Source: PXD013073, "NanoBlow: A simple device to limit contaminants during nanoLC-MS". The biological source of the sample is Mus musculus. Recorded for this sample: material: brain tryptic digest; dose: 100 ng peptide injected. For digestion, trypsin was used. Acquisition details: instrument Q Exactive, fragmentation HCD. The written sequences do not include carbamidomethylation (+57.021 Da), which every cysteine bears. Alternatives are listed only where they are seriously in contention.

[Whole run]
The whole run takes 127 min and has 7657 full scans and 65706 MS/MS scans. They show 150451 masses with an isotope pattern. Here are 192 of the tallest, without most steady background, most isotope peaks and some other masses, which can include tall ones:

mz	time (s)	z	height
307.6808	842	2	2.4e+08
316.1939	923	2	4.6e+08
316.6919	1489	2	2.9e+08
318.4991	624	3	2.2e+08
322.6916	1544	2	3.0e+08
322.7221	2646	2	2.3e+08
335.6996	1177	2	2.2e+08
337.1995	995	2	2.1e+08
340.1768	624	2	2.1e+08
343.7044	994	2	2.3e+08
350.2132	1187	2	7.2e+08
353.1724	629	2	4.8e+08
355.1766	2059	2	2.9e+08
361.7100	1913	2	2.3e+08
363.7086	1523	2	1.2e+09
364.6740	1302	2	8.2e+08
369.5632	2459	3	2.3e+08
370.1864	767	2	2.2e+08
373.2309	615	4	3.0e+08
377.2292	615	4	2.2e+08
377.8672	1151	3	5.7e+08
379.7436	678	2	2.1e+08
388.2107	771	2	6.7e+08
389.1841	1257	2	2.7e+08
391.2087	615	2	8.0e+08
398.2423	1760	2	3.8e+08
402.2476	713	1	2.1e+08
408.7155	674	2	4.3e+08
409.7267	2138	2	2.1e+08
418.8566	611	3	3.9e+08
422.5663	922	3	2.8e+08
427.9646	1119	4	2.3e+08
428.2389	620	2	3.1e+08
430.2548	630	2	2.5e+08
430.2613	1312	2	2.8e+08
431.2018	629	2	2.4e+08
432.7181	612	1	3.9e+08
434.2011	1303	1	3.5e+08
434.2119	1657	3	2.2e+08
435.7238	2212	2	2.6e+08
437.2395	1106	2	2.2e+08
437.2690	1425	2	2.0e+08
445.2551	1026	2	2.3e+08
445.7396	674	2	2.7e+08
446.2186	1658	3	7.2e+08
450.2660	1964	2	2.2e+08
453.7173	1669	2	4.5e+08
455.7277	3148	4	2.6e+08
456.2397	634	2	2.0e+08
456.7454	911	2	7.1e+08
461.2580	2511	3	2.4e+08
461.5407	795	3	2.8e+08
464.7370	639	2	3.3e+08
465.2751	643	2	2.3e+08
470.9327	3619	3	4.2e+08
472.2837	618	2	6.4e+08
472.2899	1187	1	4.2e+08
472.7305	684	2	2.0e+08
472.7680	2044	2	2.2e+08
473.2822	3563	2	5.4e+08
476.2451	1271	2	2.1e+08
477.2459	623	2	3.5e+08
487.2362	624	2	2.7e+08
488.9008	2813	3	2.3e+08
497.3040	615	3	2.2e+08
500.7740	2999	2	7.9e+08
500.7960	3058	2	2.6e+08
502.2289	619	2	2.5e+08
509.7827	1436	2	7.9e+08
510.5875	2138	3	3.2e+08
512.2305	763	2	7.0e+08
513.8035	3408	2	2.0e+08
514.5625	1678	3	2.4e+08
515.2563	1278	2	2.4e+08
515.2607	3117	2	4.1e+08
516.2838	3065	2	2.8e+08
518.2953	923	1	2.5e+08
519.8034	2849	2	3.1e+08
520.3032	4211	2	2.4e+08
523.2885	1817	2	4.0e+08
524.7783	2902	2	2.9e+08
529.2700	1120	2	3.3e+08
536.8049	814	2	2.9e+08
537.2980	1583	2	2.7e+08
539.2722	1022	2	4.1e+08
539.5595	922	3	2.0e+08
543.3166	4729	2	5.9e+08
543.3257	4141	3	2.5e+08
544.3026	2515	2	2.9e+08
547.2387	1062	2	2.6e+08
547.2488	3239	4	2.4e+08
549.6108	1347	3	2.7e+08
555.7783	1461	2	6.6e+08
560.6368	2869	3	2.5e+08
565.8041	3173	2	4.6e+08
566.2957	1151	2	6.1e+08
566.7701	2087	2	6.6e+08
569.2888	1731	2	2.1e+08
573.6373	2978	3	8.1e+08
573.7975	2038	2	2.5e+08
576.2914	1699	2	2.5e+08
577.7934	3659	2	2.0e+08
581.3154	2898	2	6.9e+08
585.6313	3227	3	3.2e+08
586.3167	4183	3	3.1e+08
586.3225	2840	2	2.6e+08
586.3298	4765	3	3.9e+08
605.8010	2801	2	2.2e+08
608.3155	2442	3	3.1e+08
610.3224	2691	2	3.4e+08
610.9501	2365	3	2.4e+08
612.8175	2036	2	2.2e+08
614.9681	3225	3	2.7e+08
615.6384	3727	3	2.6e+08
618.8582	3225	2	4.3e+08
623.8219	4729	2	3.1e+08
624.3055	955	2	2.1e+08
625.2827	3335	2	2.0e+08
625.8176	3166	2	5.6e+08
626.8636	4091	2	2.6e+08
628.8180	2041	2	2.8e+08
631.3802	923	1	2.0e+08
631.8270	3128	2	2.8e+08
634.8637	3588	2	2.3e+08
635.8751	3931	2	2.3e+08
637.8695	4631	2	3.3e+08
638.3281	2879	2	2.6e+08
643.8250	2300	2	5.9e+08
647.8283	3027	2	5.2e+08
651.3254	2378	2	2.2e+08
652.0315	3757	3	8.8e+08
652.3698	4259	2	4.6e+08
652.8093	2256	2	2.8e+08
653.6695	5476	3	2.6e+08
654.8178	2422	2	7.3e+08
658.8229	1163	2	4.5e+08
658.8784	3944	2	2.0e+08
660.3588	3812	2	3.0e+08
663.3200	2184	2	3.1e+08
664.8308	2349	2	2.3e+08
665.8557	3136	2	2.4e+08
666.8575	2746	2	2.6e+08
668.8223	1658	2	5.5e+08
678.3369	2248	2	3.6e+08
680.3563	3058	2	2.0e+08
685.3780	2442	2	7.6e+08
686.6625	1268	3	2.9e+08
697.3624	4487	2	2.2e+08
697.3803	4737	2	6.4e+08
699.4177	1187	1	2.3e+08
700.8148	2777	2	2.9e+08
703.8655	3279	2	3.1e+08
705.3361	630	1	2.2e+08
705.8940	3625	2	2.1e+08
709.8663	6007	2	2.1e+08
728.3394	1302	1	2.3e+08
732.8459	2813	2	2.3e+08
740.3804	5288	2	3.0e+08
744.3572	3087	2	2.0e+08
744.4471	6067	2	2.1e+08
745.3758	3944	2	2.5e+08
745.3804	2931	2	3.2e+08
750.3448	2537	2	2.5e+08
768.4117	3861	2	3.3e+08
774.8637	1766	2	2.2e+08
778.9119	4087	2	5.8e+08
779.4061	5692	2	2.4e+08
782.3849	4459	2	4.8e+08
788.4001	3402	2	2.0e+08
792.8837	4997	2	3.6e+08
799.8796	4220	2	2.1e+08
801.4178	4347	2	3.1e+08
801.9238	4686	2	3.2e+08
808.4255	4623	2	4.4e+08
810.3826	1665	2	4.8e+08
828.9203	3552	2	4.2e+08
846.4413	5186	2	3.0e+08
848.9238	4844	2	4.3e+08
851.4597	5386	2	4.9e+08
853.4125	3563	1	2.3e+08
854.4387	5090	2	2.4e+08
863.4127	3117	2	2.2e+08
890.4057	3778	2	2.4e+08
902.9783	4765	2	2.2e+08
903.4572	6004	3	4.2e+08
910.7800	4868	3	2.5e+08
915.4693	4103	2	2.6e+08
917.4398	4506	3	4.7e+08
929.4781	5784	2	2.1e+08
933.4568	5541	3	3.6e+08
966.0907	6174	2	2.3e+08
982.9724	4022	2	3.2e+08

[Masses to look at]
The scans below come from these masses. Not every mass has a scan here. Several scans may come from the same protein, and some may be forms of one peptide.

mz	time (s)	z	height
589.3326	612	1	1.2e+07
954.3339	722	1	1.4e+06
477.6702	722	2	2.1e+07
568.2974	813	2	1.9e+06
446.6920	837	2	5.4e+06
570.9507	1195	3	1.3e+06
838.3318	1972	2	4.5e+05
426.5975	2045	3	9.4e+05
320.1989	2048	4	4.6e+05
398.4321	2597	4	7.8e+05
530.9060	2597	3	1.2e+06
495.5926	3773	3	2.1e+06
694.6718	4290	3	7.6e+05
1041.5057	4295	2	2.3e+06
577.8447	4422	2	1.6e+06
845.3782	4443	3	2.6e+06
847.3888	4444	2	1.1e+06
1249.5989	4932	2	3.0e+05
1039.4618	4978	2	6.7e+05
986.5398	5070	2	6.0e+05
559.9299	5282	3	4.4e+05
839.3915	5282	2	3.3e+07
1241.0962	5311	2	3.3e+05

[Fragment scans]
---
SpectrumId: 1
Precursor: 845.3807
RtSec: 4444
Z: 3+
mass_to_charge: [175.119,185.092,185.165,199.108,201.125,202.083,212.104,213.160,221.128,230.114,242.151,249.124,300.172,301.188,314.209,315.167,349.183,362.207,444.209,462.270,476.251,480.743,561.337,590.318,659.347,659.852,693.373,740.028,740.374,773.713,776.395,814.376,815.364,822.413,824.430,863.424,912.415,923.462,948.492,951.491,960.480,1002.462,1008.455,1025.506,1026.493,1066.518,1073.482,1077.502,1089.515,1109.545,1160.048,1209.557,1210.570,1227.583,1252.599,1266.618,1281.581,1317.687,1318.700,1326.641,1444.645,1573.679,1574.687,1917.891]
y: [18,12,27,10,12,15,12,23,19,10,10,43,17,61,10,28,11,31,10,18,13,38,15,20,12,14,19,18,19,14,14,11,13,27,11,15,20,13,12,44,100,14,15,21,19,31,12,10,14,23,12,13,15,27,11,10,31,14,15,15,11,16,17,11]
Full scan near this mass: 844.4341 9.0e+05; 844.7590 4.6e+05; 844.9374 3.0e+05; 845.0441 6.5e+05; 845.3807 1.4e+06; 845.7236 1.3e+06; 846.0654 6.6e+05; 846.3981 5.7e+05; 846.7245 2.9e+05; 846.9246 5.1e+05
Ions assigned:
  590.318 y5
  776.395 y6 +W
  863.424 y7 +S
  960.480 y8 +P
  480.743 y8(2+)
  1089.515 y9 +E
  1252.599 y10 +Y
  693.373 b5
  822.413 b6 +E
  923.462 b7 +T
  1281.581 b10 +QDD
  1444.645 b11 +Y
  1573.679 b12 +E
  444.209 int SLQD
  1574.687 b12 M+1
Peptide call: FREFLETQDDYEPSWSLQDK selected as M+1
Estimated probability: 90%
Other contenders: -

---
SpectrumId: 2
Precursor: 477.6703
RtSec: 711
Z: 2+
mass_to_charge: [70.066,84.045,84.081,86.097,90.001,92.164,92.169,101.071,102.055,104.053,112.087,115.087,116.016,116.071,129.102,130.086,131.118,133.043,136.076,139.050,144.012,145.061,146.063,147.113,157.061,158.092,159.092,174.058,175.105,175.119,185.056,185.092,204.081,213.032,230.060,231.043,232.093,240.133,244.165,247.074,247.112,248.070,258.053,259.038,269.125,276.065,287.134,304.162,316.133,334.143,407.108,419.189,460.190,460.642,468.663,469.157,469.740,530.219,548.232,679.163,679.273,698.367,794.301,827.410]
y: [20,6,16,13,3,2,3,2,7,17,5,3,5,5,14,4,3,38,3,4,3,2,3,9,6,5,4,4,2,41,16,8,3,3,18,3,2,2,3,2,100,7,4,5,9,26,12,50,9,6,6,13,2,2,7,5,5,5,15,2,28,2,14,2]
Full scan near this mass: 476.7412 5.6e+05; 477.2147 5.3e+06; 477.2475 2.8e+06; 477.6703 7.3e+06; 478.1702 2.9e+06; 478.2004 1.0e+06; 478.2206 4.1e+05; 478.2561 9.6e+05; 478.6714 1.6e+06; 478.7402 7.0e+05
Ions assigned:
  175.119 y1 +R
  304.162 y2 +E
  419.189 y3 +D
  548.232 y4 +E
  679.273 y5 +M
  794.301 y6 +D
  276.065 b2 +CD
  407.108 b3 +M
  158.092 y1-17
  287.134 y2-17
  530.219 y4-18
  258.053 b2-18
  133.043 a1
  248.070 a2
  468.663 p-18(2+)
  469.157 p-17(2+)
  247.074 int DM
  84.045 imm. E-18
  102.055 imm. E
  104.053 imm. M
  112.087 imm. R-17
Peptide call: CDMEDER
Estimated probability: 99%
Other contenders: -

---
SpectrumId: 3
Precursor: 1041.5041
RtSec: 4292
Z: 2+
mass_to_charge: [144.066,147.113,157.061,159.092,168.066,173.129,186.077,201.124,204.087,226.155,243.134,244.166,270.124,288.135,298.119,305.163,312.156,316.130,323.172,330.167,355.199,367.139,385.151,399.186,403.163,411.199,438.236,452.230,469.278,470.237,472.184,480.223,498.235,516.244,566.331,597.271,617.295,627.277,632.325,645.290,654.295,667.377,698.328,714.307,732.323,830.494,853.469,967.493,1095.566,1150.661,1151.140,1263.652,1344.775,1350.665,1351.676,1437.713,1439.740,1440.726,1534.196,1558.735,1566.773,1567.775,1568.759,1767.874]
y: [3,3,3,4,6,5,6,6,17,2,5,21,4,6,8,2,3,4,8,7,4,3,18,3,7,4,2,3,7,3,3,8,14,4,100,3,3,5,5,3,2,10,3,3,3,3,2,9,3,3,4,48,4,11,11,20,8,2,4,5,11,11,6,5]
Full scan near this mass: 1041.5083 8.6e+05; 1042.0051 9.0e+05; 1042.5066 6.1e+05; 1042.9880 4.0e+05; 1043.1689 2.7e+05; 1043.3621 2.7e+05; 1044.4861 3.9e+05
Ions assigned:
  147.113 y1 +K
  244.166 y2 +P
  469.278 y4 +PQ
  566.331 y5 +P
  667.377 y6 +T
  853.469 y7 +W
  967.493 y8 +N
  1095.566 y9 +Q
  1263.652 y11 +PA
  632.325 y11(2+)
  1437.713 y13 +SS
  1566.773 y14 +E
  316.130 b2 +EW
  403.163 b3 +S
  516.244 b4 +L
  645.290 b5 +E
  732.323 b6 +S
  226.155 y2-18
  355.199 y3-17
  298.119 b2-18
  385.151 b3-18
  498.235 b4-18
  627.277 b5-18
  714.307 b6-18
  288.135 a2
  617.295 a5
  173.129 int SL-28
  201.124 int SL
  243.134 int LE
  312.156 int SLE-18
  323.172 int PPQ
  330.167 int SLE
  411.199 int PAQN
  698.328 int PAQNWT
  159.092 imm. W
  1567.775 y14 M+1
Peptide call: EWSLESSPAQNWTPPQPK
Estimated probability: 99%
Other contenders: -

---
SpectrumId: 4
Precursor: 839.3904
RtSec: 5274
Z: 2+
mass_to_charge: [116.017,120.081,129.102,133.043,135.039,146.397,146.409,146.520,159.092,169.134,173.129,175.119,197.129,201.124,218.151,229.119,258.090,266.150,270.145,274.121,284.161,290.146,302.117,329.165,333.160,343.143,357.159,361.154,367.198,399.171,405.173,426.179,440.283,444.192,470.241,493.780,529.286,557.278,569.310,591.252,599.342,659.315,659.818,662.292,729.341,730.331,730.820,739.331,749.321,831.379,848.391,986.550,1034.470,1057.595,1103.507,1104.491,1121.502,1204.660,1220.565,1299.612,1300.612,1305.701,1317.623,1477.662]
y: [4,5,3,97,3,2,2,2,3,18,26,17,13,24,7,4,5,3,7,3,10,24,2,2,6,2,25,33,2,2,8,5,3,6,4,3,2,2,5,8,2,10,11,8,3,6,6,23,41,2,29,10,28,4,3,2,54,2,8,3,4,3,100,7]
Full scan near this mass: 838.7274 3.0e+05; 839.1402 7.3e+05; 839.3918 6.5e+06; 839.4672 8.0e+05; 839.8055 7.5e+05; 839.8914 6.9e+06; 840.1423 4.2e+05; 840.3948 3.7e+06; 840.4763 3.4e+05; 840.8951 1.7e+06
Ions assigned:
  175.119 y1 +R
  290.146 y2 +D
  405.173 y3 +D
  591.252 y4 +W
  662.292 y5 +A
  749.321 y6 +S
  848.391 y7 +V
  1034.470 y8 +W
  1121.502 y9 +S
  1220.565 y10 +V
  1317.623 y11 +P
  659.315 y11(2+)
  1477.662 y12 +C
  739.331 y12(2+)
  201.124 b2 +SL
  361.154 b3 +C
  557.278 b5 +PV
  1299.612 y11-18
  730.331 y12-18(2+)
  730.820 y12-17(2+)
  343.143 b3-18
  173.129 a2
  333.160 a3
  169.134 int PV-28
  197.129 int PV
  258.090 int CP
  266.150 int PVS-18
  274.121 int LC
  284.161 int PVS
  357.159 int CPV
  444.192 int CPVS
  470.241 int LCPV
  569.310 int PVSWV
  133.043 imm. C(cam)
  159.092 imm. W
  659.818 y11(2+) M+1
  1300.612 y11-18 M+1
Peptide call: SLCPVSWVSAWDDR
Estimated probability: 99%
Other contenders: -
Apparently also in the isolation window: VETGVLKPGMVVTFAPVNVTTEVK, 3+, precursor 839.14. Ions: b2 229.119, b6 599.342, y9 986.550, y10 1057.595, y11 1204.660, y12 1305.701

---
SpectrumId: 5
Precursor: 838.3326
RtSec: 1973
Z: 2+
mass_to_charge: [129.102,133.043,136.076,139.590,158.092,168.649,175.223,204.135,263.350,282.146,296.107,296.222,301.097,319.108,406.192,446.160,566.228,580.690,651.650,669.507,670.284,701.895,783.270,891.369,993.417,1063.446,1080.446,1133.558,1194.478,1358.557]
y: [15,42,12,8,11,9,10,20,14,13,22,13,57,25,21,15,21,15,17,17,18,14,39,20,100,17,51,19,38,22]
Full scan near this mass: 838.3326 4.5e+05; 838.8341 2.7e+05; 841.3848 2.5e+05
Ions assigned:
  204.135 y2 +GK
  406.192 y4 +SD
  566.228 y5 +C
  783.270 y7 +GC
  993.417 y9 +PL
  1080.446 y10 +S
  1194.478 y11 +N
  319.108 b3 +ASC
  129.102 y1-18
  670.284 y12-18(2+)
  301.097 b3-18
  133.043 imm. C(cam)
  136.076 imm. Y
Peptide call: ASCYNSPLGCCSDGK
Estimated probability: 99%
Other contenders: -

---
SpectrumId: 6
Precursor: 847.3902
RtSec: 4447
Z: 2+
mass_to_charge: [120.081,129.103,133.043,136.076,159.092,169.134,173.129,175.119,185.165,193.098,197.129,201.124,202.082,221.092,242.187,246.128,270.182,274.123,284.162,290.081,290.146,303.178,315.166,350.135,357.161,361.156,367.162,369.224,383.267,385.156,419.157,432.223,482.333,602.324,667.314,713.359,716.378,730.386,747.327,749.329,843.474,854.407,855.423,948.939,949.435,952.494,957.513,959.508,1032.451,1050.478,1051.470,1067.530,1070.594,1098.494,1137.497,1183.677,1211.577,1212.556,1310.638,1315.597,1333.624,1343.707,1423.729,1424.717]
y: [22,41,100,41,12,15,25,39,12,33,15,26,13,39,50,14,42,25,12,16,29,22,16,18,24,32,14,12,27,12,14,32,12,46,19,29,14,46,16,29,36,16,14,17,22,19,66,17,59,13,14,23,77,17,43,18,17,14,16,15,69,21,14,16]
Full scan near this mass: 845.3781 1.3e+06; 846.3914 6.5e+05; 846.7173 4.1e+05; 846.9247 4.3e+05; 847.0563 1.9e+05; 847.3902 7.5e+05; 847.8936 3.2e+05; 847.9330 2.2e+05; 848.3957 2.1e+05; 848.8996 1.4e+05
Relative to scan 4, this peptide measures about 16.00 Da heavier. Recurring here: scan 4's b2, b3, y1, y2 and y6. Shifted by that mass, divided by the ion's charge: scan 4's y8 to 1050.478, y9 to 1137.497, y11 to 1333.624, y11(2+) to 667.314, y12(2+) to 747.327.
Ions assigned:
  175.119 y1 +R
  290.146 y2 +D
  749.329 y6
  1050.478 y8 +W[+15.9949]V
  1137.497 y9 +S
  1333.624 y11 +PV
  667.314 y11(2+)
  747.327 y12(2+) +C
  201.124 b2 +SL
  361.156 b3 +C
  1032.451 y8-18
  1315.597 y11-18
  173.129 a2
  284.162 int PVS
  357.161 int CPV
  133.043 imm. C(cam)
  159.092 imm. W
Peptide call: SLCPVSW[+15.9949]VSAWDDR
Estimated probability: 70%
Other contenders: -

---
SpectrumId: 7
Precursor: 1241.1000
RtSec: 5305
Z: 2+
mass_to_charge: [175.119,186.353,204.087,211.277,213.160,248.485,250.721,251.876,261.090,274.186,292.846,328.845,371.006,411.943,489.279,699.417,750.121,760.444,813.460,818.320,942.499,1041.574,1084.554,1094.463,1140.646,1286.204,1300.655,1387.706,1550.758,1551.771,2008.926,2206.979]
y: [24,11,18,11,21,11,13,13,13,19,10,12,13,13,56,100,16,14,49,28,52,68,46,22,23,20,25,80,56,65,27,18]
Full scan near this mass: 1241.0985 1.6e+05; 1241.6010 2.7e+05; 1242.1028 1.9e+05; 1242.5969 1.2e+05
Ions assigned:
  175.119 y1 +R
  274.186 y2 +V
  489.279 y4 +SQ
  699.417 y6 +PI
  813.460 y7 +N
  942.499 y8 +E
  1041.574 y9 +V
  1140.646 y10 +V
  1300.655 y11 +C
  1387.706 y12 +S
  1550.758 y13 +Y
  2008.926 y17
  213.160 b2 +VL
  818.320 b7
  1094.463 b9 +LY
  261.090 int ME
  1551.771 y13 M+1
Peptide call: VLMEDDDLYSCVVENPISQVR
Estimated probability: 99%
Other contenders: -

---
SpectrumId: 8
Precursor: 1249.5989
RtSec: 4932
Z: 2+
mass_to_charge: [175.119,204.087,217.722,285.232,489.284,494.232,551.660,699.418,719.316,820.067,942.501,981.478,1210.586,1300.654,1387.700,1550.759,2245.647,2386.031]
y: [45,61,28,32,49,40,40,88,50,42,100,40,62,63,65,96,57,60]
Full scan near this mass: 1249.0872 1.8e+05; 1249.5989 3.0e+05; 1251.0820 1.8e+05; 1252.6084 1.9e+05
Ions assigned:
  175.119 y1 +R
  489.284 y4 +SQV
  699.418 y6 +PI
  942.501 y8 +EN
  1300.654 y11 +CVV
  1387.700 y12 +S
  1550.759 y13 +Y
Peptide call: VLM[+15.9949]EDDDLYSCVVENPISQVR selected as M+1
Estimated probability: 90%
Other contenders: -

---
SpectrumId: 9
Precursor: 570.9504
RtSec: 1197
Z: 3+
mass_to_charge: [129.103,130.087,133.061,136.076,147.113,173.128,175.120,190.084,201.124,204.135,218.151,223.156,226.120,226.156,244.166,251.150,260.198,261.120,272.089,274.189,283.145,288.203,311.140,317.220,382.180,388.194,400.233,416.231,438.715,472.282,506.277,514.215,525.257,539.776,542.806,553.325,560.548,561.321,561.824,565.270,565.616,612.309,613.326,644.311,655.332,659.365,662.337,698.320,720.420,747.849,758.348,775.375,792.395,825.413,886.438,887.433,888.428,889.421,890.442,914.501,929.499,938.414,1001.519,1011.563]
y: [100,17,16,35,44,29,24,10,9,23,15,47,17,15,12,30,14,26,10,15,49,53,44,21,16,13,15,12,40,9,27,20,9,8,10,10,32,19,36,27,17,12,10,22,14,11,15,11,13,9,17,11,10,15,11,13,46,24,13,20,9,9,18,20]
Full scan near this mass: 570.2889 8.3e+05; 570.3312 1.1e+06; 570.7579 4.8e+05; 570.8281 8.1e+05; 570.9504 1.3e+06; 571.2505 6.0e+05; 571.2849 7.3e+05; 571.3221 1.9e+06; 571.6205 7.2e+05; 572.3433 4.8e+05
Ions assigned:
  147.113 y1 +K
  204.135 y2 +G
  317.220 y3 +L
  662.337 y6 +ETD
  825.413 y7 +Y
  644.311 b5
  758.348 b6 +N
  886.438 b7 +K
  525.257 b8(2+) +Y
  129.103 y1-18
  130.087 y1-17
  565.270 p-17(3+)
  136.076 imm. Y
Peptide call: RQETENKYETDLGK
Estimated probability: 99%
Other contenders: -

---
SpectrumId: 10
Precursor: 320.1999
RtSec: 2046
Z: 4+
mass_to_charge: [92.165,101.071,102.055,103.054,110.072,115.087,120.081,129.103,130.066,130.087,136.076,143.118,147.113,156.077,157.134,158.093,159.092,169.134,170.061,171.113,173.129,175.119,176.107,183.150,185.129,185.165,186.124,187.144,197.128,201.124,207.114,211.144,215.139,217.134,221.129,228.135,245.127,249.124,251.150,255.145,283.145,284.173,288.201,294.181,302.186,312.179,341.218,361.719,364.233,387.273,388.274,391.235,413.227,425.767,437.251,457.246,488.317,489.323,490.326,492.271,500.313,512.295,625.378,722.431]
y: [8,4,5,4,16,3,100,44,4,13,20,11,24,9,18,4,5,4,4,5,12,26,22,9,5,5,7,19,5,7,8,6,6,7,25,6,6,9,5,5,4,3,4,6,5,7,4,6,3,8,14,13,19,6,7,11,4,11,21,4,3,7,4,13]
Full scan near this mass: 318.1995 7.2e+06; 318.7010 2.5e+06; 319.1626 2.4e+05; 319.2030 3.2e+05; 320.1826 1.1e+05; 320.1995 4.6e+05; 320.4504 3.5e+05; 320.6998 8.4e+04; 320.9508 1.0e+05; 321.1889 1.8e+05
Ions assigned:
  175.119 y1 +R
  312.179 y2 +H
  413.227 y3 +T
  207.114 y3(2+)
  512.295 y4 +V
  625.378 y5 +L
  722.431 y6 +P
  361.719 y6(2+)
  425.767 y7(2+) +K
  215.139 b2 +TL
  158.093 y1-17
  197.128 b2-18
  187.144 a2
  110.072 imm. H
Peptide call: TLNVKPLVTHR
Estimated probability: 99%
Other contenders: -

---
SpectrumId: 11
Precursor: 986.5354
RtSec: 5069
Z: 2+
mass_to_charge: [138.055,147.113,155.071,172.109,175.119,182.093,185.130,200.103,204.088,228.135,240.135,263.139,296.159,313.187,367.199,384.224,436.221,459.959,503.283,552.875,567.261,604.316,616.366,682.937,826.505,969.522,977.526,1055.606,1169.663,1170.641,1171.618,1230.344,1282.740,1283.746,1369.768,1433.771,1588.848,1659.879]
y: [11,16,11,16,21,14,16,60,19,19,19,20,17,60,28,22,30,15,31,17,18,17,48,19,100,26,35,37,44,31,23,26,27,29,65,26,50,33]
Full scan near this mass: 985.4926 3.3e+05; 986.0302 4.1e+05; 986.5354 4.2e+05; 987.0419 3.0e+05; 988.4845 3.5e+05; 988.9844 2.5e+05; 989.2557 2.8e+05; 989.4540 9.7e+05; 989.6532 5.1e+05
Ions assigned:
  147.113 y1 +K
  503.283 y4 +NLE
  616.366 y5 +L
  826.505 y7 +PI
  1055.606 y9 +TQ
  1169.663 y10 +N
  1282.740 y11 +L
  1369.768 y12 +S
  200.103 b2 +QA
  313.187 b3 +L
  384.224 b4 +A
  182.093 b2-18
  296.159 b3-17
  367.199 b4-17
  172.109 a2
  977.526 p-17(2+)
  185.130 int AL
  228.135 int LN
  1283.746 y11 M+1
Peptide call: QALASMSLNTQPILNLEK selected as M+1
Estimated probability: 55%
Other contenders: -

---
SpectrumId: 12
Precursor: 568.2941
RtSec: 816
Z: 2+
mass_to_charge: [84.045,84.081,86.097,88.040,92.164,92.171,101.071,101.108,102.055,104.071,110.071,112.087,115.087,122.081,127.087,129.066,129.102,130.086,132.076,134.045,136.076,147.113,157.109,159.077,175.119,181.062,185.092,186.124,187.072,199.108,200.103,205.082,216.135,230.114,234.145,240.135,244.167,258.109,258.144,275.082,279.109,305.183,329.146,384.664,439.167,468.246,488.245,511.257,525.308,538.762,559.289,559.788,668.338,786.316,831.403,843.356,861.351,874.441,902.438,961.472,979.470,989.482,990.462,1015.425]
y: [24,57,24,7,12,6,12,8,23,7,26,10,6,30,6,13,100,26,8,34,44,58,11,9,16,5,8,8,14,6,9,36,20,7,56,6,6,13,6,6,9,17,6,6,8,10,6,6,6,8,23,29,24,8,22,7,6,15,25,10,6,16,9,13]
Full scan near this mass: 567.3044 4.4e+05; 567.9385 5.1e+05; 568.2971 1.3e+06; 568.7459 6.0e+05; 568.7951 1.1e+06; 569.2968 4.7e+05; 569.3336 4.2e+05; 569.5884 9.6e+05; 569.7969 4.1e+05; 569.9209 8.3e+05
Ions assigned:
  147.113 y1 +K
  234.145 y2 +S
  305.183 y3 +A
  468.246 y4 +Y
  979.470 y9
  668.338 b6
  831.403 b7 +Y
  902.438 b8 +A
  129.102 y1-18
  130.086 y1-17
  216.135 y2-18
  961.472 y9-18
  874.441 a8
  559.289 p-18(2+)
  84.045 imm. E-18
  84.081 imm. K-17
  101.108 imm. K
  102.055 imm. E
  112.087 imm. R-17
  136.076 imm. Y
  559.788 p-18(2+) M+1
Peptide call: RPVGEEYASK
Estimated probability: 99%
Other contenders: -

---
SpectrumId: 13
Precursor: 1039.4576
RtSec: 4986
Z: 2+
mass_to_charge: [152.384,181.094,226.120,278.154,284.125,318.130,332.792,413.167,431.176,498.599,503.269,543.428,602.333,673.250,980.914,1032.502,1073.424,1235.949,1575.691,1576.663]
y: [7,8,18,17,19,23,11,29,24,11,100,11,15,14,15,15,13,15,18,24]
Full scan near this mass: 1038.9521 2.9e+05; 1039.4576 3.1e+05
Ions assigned: no ion series assigned
Peptide call: no confident match

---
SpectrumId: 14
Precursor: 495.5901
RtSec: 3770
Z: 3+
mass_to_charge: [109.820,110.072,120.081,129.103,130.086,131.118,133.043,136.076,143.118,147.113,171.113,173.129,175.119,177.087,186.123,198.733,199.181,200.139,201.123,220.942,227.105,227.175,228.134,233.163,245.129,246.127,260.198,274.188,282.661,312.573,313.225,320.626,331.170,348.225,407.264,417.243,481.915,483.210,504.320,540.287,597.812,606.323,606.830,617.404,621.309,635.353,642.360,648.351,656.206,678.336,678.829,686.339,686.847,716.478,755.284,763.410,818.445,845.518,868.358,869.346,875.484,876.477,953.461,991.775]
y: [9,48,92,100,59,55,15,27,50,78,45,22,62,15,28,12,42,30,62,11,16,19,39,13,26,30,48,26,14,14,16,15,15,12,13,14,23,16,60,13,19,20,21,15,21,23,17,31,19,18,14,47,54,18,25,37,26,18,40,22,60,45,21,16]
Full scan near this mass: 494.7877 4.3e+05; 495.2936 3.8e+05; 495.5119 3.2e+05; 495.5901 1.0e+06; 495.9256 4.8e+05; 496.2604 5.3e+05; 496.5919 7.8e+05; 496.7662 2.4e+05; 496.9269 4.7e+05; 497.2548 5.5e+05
Ions assigned:
  147.113 y1 +K
  260.198 y2 +I
  407.264 y3 +F
  504.320 y4 +P
  617.404 y5 +L
  716.478 y6 +V
  845.518 y7 +E
  606.323 y10(2+) +NDH
  686.339 y11(2+) +C
  320.626 b5(2+)
  868.358 b7 +EV
  129.103 y1-18
  130.086 y1-17
  597.812 y10-17(2+)
  246.127 a2
  110.072 imm. H
  120.081 imm. F
  133.043 imm. C(cam)
Peptide call: LCNDHEVLPFIK
Estimated probability: 99%
Other contenders: -

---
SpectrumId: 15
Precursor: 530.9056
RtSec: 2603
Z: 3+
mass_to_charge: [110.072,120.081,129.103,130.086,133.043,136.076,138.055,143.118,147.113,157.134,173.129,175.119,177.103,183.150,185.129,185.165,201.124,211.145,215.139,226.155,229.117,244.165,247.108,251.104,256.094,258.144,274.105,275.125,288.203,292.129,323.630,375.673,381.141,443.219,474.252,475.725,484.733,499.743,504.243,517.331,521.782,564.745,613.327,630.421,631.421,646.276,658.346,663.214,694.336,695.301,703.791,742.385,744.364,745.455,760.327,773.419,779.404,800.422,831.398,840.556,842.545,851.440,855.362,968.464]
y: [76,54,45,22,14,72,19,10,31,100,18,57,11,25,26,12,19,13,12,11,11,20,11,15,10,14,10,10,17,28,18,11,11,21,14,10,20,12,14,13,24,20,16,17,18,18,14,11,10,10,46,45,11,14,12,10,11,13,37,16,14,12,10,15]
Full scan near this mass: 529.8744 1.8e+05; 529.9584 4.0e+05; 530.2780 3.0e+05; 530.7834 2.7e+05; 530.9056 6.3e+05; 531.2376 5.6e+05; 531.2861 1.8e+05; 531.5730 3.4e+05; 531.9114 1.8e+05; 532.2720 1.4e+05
Ions assigned:
  175.119 y1 +R
  443.219 y3 +MH
  613.327 y5 +GI
  744.364 y6 +M
  831.398 y7 +S
  968.464 y8 +H
  484.733 y8(2+)
  564.745 y9(2+) +C
  646.276 y10(2+) +Y
  703.791 y11(2+) +D
  760.327 y12(2+) +L
  185.129 b2 +AL
  475.725 y8-18(2+)
  157.134 a2
  201.124 int LD-28
  229.117 int LD
  110.072 imm. H
  133.043 imm. C(cam)
  136.076 imm. Y
Peptide call: ALDYCHSMGIMHR
Estimated probability: 99%
Other contenders: -

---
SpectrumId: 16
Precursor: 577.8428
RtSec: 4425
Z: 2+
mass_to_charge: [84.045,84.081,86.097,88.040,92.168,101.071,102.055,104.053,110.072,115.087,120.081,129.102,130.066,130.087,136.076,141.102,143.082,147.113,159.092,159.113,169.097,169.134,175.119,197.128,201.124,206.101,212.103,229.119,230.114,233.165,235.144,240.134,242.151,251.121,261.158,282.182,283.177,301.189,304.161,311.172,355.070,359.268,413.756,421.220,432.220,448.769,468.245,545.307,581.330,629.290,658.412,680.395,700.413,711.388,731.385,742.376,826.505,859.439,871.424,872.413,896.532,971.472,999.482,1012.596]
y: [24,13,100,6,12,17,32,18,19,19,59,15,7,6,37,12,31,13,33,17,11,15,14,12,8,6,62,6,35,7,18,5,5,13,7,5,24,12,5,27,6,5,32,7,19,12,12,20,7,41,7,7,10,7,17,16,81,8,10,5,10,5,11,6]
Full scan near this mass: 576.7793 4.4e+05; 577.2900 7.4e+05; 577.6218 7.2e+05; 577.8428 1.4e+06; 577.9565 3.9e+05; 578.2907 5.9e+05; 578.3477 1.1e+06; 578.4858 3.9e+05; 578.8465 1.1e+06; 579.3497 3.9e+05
Ions assigned:
  147.113 y1 +K
  359.268 y3 +LV
  658.412 y6 +LAD
  826.505 y8 +PA
  413.756 y8(2+)
  1012.596 y10 +SV
  143.082 b2 +AA
  230.114 b3 +S
  129.102 y1-18
  130.087 y1-17
  212.103 b3-18
  311.172 b4-18
  115.087 a2
  282.182 int PAL
  468.245 int PALAD
  581.330 int PALADL
  84.081 imm. K-17
  86.097 imm. L/I
  88.040 imm. D
Peptide call: AASVPALADLVK
Estimated probability: 99%
Other contenders: -

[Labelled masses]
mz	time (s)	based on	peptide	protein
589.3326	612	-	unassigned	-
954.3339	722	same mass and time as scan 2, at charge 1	CDMEDER	Rab3c (or a close relative)
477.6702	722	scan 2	CDMEDER	Rab3c (or a close relative)
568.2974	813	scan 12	RPVGEEYASK	Hdhd3
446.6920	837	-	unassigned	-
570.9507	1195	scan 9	RQETENKYETDLGK	Shank2
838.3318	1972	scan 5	ASCYNSPLGCCSDGK	Agrn
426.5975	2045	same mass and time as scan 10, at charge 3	TLNVKPLVTHR	Sord
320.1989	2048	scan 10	TLNVKPLVTHR	Sord
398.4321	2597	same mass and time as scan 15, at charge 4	ALDYCHSMGIMHR	Csnk2a1
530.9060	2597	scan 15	ALDYCHSMGIMHR	Csnk2a1
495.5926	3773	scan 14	LCNDHEVLPFIK	Hnrnpll
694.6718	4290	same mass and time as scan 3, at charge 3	EWSLESSPAQNWTPPQPK	Arfgap1
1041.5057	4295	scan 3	EWSLESSPAQNWTPPQPK	Arfgap1
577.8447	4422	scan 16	AASVPALADLVK	Shank2
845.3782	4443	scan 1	FREFLETQDDYEPSWSLQDK selected as M+1	Arfgap1
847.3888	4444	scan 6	SLCPVSW[+15.9949]VSAWDDR (uncertain)	Cox6b1, if the peptide is right
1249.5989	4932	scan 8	VLM[+15.9949]EDDDLYSCVVENPISQVR selected as M+1	Hepacam
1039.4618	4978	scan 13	unassigned	-
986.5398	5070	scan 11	QALASMSLNTQPILNLEK selected as M+1 (uncertain)	Madd, if the peptide is right
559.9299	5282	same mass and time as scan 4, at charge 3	SLCPVSWVSAWDDR	Cox6b1
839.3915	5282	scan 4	SLCPVSWVSAWDDR	Cox6b1
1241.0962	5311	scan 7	VLMEDDDLYSCVVENPISQVR	Hepacam

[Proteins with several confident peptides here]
- Scans 1 and 3: 2 peptides of ADP-ribosylation factor GTPase-activating protein 1 (Arfgap1, Q9EPJ9). These scans cover residues 83-102 and 123-140 of its 414 residues.
- Scans 9 and 16: 2 peptides of SH3 and multiple ankyrin repeat domains protein 2 (Shank2, Q80Z38). These scans cover residues 900-913 and 1053-1064 of its 1476 residues.